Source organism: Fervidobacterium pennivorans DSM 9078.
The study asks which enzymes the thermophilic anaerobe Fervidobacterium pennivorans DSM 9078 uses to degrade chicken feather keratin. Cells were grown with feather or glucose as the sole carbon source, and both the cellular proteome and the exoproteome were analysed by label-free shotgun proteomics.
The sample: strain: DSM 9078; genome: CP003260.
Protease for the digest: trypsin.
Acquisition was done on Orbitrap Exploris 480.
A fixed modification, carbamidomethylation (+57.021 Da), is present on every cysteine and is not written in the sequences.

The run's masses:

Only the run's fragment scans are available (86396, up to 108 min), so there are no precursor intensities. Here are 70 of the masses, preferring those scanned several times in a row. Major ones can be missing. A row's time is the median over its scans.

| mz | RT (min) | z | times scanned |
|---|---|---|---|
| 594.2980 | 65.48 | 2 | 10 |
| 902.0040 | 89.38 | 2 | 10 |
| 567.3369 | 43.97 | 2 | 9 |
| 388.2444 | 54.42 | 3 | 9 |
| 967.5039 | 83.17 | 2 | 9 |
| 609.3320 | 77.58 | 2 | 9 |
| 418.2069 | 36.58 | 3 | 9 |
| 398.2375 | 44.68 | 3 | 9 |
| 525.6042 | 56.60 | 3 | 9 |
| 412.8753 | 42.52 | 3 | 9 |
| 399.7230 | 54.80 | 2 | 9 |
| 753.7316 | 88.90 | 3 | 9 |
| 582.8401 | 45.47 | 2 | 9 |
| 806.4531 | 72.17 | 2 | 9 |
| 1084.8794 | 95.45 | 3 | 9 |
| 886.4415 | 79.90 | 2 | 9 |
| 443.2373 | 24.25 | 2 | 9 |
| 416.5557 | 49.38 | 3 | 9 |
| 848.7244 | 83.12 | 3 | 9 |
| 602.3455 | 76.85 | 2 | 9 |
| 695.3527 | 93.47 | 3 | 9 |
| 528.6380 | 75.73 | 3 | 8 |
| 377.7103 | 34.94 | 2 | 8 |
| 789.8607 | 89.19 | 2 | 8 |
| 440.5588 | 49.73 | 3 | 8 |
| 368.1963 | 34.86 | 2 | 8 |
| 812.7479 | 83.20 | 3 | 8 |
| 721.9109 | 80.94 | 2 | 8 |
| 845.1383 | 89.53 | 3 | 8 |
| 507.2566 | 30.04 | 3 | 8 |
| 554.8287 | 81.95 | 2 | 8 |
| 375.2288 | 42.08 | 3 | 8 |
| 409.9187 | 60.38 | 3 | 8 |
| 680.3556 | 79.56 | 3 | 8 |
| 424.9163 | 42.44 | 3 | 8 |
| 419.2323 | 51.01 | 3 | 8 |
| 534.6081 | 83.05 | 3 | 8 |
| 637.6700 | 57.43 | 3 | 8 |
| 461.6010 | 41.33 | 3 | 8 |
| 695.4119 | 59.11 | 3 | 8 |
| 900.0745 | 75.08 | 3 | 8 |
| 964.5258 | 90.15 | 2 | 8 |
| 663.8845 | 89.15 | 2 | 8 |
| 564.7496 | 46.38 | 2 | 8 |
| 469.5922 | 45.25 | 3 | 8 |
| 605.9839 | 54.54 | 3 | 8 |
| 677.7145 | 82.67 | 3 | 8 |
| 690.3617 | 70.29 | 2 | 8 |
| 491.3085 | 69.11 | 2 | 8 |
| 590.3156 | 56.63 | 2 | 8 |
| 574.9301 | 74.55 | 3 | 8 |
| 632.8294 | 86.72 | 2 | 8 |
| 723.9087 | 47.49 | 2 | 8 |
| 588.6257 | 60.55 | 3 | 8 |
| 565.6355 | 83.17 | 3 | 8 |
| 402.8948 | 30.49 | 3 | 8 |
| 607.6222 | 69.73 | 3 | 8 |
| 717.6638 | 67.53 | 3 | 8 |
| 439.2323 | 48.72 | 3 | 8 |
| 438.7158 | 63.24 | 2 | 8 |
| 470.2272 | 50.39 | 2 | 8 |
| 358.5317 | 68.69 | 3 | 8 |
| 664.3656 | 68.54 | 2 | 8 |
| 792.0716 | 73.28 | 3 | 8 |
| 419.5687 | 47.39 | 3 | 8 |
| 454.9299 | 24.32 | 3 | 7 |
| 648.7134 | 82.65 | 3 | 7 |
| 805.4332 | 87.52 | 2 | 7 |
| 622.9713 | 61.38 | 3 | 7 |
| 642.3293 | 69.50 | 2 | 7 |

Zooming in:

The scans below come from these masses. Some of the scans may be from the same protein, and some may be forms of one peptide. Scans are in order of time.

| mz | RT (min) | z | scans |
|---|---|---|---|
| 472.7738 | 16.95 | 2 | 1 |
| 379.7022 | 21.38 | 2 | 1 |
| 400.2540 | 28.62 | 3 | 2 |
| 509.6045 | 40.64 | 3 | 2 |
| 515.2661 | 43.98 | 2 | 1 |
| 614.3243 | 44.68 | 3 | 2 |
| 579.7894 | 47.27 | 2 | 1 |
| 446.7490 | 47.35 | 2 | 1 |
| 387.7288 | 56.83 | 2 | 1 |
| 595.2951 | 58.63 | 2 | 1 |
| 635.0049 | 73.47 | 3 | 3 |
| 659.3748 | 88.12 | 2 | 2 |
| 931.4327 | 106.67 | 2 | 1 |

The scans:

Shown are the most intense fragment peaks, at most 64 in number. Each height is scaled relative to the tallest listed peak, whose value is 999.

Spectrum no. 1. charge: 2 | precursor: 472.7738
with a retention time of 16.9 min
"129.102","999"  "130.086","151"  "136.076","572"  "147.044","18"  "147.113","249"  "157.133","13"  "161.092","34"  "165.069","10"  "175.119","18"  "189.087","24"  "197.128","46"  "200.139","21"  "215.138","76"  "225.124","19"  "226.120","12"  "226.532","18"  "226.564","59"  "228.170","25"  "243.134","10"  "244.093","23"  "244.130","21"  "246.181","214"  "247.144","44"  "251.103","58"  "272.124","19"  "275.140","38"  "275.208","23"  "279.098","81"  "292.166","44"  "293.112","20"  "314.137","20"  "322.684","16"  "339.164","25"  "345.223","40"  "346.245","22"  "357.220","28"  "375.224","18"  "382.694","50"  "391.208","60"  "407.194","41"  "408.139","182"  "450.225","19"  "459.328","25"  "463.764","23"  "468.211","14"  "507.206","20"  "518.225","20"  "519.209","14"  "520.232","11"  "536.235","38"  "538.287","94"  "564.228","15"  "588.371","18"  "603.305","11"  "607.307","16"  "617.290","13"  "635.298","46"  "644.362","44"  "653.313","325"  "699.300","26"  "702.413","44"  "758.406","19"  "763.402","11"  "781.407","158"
Possible sequences:
- ELNEIAKK (95%)
Fragment annotation: {"y1-H2O": 129.102, "b6-NH3": 653.313, "y1": 147.113, "b7-NH3": 781.407, "y1-NH3": 130.086, "a2": 215.138, "b7-NH3^2": 391.208, "y6": 702.413, "b3-H2O": 339.164, "y4": 459.328, "y2": 275.208, "prec-H2O^2": 463.764, "y3": 346.245, "b2-H2O": 225.124, "y5": 588.371, "b4-H2O": 468.211, "b2": 243.134}

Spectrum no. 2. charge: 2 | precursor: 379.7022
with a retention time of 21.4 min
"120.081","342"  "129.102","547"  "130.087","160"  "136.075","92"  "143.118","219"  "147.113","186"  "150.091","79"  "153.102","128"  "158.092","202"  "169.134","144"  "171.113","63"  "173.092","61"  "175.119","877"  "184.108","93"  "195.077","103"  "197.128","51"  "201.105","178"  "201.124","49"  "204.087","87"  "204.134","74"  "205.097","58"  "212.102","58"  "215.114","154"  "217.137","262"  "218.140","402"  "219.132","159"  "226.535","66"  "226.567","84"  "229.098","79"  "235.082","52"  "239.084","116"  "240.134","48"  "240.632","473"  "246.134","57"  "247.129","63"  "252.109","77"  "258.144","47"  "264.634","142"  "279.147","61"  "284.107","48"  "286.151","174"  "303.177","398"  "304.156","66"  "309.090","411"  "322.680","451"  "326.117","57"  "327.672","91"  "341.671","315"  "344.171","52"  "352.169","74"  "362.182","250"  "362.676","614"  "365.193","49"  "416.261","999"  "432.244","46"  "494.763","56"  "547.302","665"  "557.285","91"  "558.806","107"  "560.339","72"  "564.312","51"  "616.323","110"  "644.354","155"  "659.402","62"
Possible sequences: not identified

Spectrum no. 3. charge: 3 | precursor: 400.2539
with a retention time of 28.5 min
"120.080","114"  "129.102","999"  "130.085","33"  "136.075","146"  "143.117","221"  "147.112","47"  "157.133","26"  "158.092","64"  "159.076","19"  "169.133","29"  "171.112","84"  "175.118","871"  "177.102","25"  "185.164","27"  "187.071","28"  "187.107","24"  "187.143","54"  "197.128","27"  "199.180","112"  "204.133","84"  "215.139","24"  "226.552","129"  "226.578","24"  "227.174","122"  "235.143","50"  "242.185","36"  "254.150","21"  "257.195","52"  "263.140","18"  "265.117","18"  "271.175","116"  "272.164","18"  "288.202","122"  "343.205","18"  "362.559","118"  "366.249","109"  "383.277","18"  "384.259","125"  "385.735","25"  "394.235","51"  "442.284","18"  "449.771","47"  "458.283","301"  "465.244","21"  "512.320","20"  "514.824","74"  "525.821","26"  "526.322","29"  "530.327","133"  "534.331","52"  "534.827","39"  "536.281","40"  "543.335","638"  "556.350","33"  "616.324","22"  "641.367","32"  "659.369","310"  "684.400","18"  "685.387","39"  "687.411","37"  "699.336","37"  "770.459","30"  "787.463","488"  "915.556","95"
Possible sequences:
- LGLKKEEILR (99%)
Fragment annotation: {"y1": 175.118, "y9^2": 543.335, "y6": 787.463, "y5": 659.369, "y7^2": 458.283, "a2": 143.117, "y4": 530.327, "y3-NH3": 384.259, "IL internal": 227.174, "y2": 288.202, "y9^3": 362.559, "y2-NH3": 271.175, "IL-CO internal": 199.180, "y7": 915.556, "b2": 171.112, "y8^2": 514.824, "y1-NH3": 158.092, "y9-H2O^2": 534.331, "KK internal": 257.195, "y6^2": 394.235, "y7-NH3^2": 449.771, "y9-NH3^2": 534.827, "LK internal": 242.185, "y4-H2O": 512.320, "y3-H2O": 383.277}

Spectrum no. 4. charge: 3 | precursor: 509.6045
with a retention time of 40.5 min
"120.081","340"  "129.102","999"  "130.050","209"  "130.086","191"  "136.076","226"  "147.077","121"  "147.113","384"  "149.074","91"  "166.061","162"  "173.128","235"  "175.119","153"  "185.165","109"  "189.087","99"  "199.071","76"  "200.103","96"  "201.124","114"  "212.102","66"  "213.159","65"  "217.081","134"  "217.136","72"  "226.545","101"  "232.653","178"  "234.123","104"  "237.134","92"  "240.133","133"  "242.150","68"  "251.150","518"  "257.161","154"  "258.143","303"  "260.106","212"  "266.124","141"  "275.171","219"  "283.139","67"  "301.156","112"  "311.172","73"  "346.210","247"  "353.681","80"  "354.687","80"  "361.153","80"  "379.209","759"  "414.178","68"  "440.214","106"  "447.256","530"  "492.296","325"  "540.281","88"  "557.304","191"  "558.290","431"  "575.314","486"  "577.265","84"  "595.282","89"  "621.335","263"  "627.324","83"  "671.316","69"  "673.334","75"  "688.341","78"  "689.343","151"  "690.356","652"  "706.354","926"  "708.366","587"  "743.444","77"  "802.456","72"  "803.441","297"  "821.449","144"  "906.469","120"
Possible sequences:
- IHQIESIMQTAQK (99%)
Fragment annotation: {"y1-H2O": 129.102, "y6": 706.354, "b3": 379.209, "b6-H2O": 690.356, "b6": 708.366, "y4": 447.256, "b2": 251.150, "y5": 575.314, "y5-NH3": 558.290, "y1": 147.113, "b4": 492.296, "y2-NH3": 258.143, "b7-H2O": 803.441, "b5": 621.335, "y3": 346.210, "SI-CO internal": 173.128, "y2": 275.171, "MQ internal": 260.106, "y1-NH3": 130.086, "y5-H2O": 557.304, "y2-H2O": 257.161, "b7": 821.449, "HQ internal": 266.124, "ES internal": 217.081, "y8": 906.469, "SI internal": 201.124, "ES-CO internal": 189.087, "AQ internal": 200.103, "b6^2": 354.687, "y6^2": 353.681, "MQT internal": 361.153, "y6-H2O": 688.341, "ES-H2O internal": 199.071, "b5^2": 311.172, "QI internal": 242.150}

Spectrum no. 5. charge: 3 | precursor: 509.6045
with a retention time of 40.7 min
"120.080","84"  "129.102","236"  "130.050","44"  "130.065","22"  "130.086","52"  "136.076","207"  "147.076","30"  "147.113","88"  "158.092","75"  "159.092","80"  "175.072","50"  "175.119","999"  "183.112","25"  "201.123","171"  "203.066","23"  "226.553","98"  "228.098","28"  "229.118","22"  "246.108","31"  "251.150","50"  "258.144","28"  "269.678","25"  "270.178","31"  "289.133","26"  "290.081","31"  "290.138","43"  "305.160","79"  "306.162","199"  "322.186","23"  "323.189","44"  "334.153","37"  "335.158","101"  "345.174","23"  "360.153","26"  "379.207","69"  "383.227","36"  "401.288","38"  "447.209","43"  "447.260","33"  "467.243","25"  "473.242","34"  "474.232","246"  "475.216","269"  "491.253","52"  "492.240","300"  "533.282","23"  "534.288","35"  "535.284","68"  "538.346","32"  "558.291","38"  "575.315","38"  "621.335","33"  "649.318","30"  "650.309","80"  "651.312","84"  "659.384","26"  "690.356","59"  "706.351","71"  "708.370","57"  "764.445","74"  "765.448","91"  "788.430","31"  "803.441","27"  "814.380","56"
Same precursor as scan 4 and at about the same time. Shared peaks include scan 4's b2, b3, b5, b6, y1, y4, y5 and y6.
Possible sequences:
- IHQIESIMQTAQK (90%)
Fragment annotation: {"y1-H2O": 129.102, "y1": 147.113, "y6": 706.351, "b3": 379.207, "b6-H2O": 690.356, "b6": 708.370, "y1-NH3": 130.086, "b2": 251.150, "y5-NH3": 558.291, "y5": 575.315, "y4": 447.260, "b5": 621.335, "y2-NH3": 258.144, "b7-H2O": 803.441, "y6-NH3^2": 345.174}

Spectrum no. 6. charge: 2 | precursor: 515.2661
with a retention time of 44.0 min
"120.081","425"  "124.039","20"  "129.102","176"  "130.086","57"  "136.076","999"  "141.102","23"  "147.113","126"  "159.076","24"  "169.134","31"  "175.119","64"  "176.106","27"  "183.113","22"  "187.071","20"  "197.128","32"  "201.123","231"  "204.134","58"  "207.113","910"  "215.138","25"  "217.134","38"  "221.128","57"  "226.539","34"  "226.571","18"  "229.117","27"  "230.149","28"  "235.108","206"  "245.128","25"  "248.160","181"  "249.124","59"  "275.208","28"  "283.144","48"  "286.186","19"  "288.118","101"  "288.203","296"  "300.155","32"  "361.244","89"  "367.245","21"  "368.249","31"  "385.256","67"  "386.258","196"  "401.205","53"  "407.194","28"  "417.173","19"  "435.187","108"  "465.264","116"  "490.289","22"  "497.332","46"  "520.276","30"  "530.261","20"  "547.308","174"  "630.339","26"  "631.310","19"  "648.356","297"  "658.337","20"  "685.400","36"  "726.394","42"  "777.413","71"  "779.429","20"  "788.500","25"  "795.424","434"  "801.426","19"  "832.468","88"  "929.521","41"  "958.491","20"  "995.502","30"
Possible sequences:
- AYFTGEITK (99%)
Fragment annotation: {"imm. Y": 136.076, "a2": 207.113, "y7": 795.424, "imm. F": 120.081, "y6": 648.356, "b2": 235.108, "y2": 248.160, "y1-H2O": 129.102, "y5": 547.308, "y1": 147.113, "FTGE internal": 435.187, "TGE internal": 288.118, "y3": 361.244, "y7-H2O": 777.413, "FT internal": 249.124, "y1-NH3": 130.086, "FT-CO internal": 221.128, "TGEI internal": 401.205, "IT-H2O internal": 197.128, "GEI internal": 300.155, "y2-H2O": 230.149, "y6-H2O": 630.339, "IT internal": 215.138, "TG internal": 159.076, "y4": 490.289, "GE internal": 187.071, "y8": 958.491}

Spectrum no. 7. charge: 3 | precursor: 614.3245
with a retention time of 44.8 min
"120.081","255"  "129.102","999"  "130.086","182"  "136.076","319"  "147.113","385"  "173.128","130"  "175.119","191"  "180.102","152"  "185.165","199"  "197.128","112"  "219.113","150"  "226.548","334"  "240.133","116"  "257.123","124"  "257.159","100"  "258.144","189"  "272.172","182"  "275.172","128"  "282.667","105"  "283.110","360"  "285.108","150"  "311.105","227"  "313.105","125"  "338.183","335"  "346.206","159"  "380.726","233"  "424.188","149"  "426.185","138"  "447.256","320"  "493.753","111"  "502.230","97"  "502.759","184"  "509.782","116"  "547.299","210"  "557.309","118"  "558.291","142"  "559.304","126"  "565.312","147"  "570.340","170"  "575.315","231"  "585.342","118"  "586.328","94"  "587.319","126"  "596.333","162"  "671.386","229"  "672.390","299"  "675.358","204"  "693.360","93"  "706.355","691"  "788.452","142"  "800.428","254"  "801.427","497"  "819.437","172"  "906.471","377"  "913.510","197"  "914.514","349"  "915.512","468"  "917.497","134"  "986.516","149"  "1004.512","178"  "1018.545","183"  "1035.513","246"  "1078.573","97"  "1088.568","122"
Compared with scan 4, the neutral mass is about 314.16 Da heavier. Recurring here: scan 4's y1, y2, y3, y4, y5, y6 and y8. Moved by the same mass: that scan's b2 to 565.312 (b5 here).
Possible sequences:
- EGKIHQIESIMQTAQK (99%)
Fragment annotation: {"y1-H2O": 129.102, "y6": 706.355, "y7-H2O": 801.427, "y1": 147.113, "y8": 906.471, "b6-H2O^2": 338.183, "y4": 447.256, "y9": 1035.513, "y5": 575.315, "b5-H2O": 547.299, "b6-H2O": 675.358, "y2-NH3": 258.144, "b9-H2O^2": 502.759, "y1-NH3": 130.086, "b9-H2O": 1004.512, "y7": 819.437, "y3": 346.206, "b5": 565.312, "y5-NH3": 558.291, "y2": 275.172, "b10-H2O^2": 559.304, "y5-H2O": 557.309, "y2-H2O": 257.159}

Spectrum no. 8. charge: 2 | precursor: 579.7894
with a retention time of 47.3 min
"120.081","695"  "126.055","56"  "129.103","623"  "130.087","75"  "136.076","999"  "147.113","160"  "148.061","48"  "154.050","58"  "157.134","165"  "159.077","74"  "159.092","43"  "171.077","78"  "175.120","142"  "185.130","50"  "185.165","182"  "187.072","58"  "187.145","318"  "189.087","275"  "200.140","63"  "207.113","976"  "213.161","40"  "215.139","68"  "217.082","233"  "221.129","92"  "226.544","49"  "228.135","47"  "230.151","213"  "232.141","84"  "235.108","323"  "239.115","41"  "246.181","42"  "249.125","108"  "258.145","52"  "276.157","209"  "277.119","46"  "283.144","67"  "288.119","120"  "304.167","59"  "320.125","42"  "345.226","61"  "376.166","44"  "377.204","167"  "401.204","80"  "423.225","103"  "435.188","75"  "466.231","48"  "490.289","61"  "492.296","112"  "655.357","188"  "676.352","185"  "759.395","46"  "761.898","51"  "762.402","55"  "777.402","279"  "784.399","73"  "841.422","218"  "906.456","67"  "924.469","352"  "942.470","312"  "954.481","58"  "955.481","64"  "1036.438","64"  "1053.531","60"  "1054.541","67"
Compared with scan 6, the neutral mass is about 129.05 Da heavier. Shared peaks include that scan's b2. Shifted by that mass: scan 6's y1 to 276.157 (y2 here), y2 to 377.204 (y3 here), y3 to 490.289 (y4 here), y5 to 676.352 (y6 here), y6 to 777.402 (y7 here).
Possible sequences:
- AYFTGEITKE (99%)
Fragment annotation: {"imm. Y": 136.076, "a2": 207.113, "imm. F": 120.081, "y8": 924.469, "b2": 235.108, "IT-CO internal": 187.145, "y7": 777.402, "TK internal": 230.151, "y2": 276.157, "y6": 676.352, "y3": 377.204, "TGE internal": 288.119, "FT internal": 249.125, "FT-CO internal": 221.129, "TGEI internal": 401.204, "FTGE internal": 435.188, "TG internal": 159.077, "IT internal": 215.139, "y8-H2O": 906.456, "y4": 490.289, "GE internal": 187.072, "y2-H2O": 258.145, "y1": 148.061, "y7-H2O": 759.395}

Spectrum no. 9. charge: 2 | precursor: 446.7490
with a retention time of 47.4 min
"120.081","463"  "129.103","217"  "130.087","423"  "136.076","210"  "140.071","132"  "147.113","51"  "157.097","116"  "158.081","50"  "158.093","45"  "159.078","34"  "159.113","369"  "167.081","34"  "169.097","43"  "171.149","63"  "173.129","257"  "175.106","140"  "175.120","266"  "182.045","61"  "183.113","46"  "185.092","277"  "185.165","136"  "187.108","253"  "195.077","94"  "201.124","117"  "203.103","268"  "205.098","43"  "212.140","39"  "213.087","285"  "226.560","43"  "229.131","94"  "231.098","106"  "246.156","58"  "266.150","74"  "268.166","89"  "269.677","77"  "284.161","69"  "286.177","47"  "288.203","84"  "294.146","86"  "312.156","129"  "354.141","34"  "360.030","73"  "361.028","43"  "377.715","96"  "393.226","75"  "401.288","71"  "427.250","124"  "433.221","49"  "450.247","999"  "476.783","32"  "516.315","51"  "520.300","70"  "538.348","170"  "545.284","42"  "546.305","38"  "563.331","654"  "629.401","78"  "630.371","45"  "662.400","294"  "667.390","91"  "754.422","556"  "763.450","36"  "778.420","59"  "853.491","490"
Possible sequences:
- ETVIGFAR (99%)
Fragment annotation: {"y4": 450.247, "y5": 563.331, "imm. F": 120.081, "y6": 662.400, "b2-H2O": 213.087, "a2": 203.103, "y1": 175.120, "b3-H2O": 312.156, "b2": 231.098, "y2-NH3": 229.131, "y3": 393.226, "y2": 246.156, "y4-NH3": 433.221, "y1-NH3": 158.093, "y5-NH3": 546.305, "y7": 763.450}
Looks chimeric with: TTVSVVSEHILR [z=3] - y2 288.203, y3 401.288, y4 538.348, y5 667.390, y6 754.422, y7 853.491

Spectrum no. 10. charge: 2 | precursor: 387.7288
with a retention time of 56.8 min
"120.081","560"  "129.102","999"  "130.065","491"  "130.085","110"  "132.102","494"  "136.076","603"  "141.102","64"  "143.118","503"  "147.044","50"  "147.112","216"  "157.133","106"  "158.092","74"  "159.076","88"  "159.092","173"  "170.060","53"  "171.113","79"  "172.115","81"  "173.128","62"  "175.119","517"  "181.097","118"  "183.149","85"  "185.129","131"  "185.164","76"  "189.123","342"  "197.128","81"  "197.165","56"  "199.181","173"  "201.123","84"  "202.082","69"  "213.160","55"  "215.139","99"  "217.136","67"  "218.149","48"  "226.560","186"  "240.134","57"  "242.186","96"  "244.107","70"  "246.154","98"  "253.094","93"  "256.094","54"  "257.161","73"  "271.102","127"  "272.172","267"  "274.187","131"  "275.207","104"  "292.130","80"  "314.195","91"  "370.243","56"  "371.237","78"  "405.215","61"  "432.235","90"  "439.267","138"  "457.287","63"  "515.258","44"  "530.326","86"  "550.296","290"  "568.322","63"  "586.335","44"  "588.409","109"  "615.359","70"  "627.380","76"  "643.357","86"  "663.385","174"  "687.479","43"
Possible sequences:
- KIGWTGI (90%)
Fragment annotation: {"y1": 132.102, "y2": 189.123, "imm. W": 159.092, "b2": 242.186, "b6": 643.357, "y2-H2O": 171.113, "a6": 615.359, "b5-H2O": 568.322, "b5": 586.335, "y5-H2O": 515.258}

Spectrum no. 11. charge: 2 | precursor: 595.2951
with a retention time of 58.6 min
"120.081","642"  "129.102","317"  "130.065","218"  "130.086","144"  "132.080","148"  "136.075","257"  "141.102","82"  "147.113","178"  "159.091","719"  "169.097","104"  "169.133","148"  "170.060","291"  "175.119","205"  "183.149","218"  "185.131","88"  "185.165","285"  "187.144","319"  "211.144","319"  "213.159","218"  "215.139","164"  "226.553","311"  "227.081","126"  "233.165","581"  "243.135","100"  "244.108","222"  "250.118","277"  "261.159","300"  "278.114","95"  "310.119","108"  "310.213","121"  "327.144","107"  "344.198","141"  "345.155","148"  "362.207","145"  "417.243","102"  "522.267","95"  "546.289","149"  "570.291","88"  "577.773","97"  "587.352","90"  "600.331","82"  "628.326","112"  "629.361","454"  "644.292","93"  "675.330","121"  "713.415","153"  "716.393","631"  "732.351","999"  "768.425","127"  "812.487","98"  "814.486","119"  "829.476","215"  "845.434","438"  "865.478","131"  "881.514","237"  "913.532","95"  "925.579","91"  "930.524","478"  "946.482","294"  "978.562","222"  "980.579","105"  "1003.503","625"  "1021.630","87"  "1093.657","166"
Possible sequences:
- WGTIGEELER (99%)
Fragment annotation: {"y6": 732.351, "imm. W": 159.091, "y9": 1003.503, "y7": 845.434, "y8": 946.482, "b2": 244.108, "y1": 175.119, "y4": 546.289, "b3": 345.155, "y5": 675.330, "b3-H2O": 327.144, "y3": 417.243}
Looks chimeric with: LFTISPTANVK [z=2] - y1 147.113, b2 261.159, b3 362.207, y6 629.361, y7 716.393, y8 829.476, y9 930.524

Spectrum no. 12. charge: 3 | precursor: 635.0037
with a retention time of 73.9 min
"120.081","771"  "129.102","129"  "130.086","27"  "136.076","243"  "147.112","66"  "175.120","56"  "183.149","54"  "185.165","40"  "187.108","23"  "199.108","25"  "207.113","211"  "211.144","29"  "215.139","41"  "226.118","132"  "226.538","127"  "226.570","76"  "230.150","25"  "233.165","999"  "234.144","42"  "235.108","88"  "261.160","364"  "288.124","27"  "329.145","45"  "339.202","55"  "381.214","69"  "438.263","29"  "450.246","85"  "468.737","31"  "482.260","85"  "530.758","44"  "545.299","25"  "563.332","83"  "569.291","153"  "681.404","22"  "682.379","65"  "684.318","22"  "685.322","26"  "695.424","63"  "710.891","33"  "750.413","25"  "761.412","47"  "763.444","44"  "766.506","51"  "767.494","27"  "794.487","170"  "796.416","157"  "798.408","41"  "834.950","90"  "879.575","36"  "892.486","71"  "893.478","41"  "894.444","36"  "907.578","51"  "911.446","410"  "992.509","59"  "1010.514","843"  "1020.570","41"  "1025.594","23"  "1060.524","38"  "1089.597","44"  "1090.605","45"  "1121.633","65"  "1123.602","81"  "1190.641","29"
Relative to scan 8, the neutral mass is about 744.43 Da heavier. Shared peaks include scan 8's b2. Shifted by that mass: that scan's y1 to 892.486 (y8 here), y2 to 1020.570 (y9 here), y3 to 1121.633 (y10 here).
Possible sequences:
- AYFTGEITKETVIGFAR (99%)
Fragment annotation: {"imm. F": 120.081, "imm. Y": 136.076, "a2": 207.113, "y15^2": 834.950, "b2": 235.108, "y4": 450.246, "y5": 563.332, "y8": 892.486, "y12^2": 682.379, "y10": 1121.633, "y1": 175.120, "y14^2": 761.412, "y7": 763.444, "y9": 1020.570, "y13^2": 710.891}
Looks chimeric with: FIVDNLSTFSK [z=2] - y1 147.112, y2 234.144, b2 261.160, y3 381.214, y4 482.260, y5 569.291, y7 796.416, y8 911.446, y9 1010.514, y10 1123.602

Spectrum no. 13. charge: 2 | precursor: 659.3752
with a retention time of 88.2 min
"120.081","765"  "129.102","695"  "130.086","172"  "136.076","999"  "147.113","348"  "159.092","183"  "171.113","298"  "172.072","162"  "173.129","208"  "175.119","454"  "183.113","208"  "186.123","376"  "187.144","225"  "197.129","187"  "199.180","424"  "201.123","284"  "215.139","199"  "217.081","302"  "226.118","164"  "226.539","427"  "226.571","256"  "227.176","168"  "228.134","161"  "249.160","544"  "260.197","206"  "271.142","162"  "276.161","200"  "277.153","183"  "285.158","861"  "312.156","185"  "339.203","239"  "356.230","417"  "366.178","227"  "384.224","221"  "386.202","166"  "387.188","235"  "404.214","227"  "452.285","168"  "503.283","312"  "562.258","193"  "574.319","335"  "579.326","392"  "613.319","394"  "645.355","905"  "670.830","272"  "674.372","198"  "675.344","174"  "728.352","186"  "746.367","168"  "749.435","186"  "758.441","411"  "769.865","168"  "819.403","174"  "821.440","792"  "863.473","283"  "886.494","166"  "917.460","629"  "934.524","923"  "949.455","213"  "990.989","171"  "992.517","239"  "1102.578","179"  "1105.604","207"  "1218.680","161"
Possible sequences:
- LGNVLFDDALLK (99%)
Fragment annotation: {"y8": 934.524, "b3": 285.158, "y7": 821.440, "imm. F": 120.081, "y1-H2O": 129.102, "a4": 356.230, "y1": 147.113, "y10^2": 574.319, "b2": 171.113, "b4": 384.224, "y2": 260.197, "y6": 674.372, "y1-NH3": 130.086, "GNV internal": 271.142}
Looks chimeric with: IYDTLGTLSEQIAAVQEK [z=3] - b2 277.153, y3 404.214, y4 503.283, y6 645.355, y7 758.441, y8 886.494, y10 1102.578

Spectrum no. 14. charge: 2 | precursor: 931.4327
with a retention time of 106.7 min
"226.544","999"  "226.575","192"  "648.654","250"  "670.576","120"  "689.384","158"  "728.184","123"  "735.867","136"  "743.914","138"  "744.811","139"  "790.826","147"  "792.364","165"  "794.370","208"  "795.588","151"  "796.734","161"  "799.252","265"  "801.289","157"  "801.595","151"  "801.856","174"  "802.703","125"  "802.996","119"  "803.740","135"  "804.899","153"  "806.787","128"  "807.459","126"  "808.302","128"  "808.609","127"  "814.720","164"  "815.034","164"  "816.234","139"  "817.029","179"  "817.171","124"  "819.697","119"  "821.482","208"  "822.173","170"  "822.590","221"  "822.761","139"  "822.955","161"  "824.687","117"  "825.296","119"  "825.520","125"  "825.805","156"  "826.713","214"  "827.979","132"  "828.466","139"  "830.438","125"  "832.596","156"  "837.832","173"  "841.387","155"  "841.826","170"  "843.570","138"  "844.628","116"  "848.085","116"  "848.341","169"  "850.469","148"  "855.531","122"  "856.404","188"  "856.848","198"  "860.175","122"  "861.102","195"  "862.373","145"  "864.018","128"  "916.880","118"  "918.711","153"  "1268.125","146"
Possible sequences: no confident match

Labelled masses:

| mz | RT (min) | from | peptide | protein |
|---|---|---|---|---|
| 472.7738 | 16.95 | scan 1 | ELNEIAKK | DUF1858 domain-containing protein (H9UB46) |
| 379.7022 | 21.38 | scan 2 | unknown | - |
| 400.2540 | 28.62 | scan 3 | LGLKKEEILR | DUF1858 domain-containing protein (H9UB46) |
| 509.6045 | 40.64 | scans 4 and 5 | IHQIESIMQTAQK | Pilus retraction protein PilT (H9UBJ7) |
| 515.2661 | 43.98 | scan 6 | AYFTGEITK | Pilus retraction protein PilT (H9UBJ7) |
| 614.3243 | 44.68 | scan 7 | EGKIHQIESIMQTAQK | Pilus retraction protein PilT (H9UBJ7) |
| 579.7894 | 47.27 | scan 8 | AYFTGEITKE | Pilus retraction protein PilT (H9UBJ7) |
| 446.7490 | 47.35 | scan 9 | ETVIGFAR | Pilus retraction protein PilT (H9UBJ7) |
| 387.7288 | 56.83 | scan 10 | KIGWTGI | Pilus retraction protein PilT (H9UBJ7) |
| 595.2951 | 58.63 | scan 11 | WGTIGEELER | DUF1858 domain-containing protein (H9UB46) |
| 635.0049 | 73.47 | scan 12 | AYFTGEITKETVIGFAR | Pilus retraction protein PilT (H9UBJ7) |
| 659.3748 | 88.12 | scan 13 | LGNVLFDDALLK | Pilus retraction protein PilT (H9UBJ7) |
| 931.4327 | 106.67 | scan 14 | unknown | - |

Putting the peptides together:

- Scans 1, 3 and 11: 3 peptides of DUF1858 domain-containing protein (Ferpe_0609, H9UB46). These scans cover residues 47-74 of its 86 residues.
- Scans 4, 5, 6, 7, 8, 9, 10, 12 and 13: 8 peptides of Pilus retraction protein PilT (Ferpe_0773, H9UBJ7). These scans cover residues 294-338 and 346-352 of its 352 residues.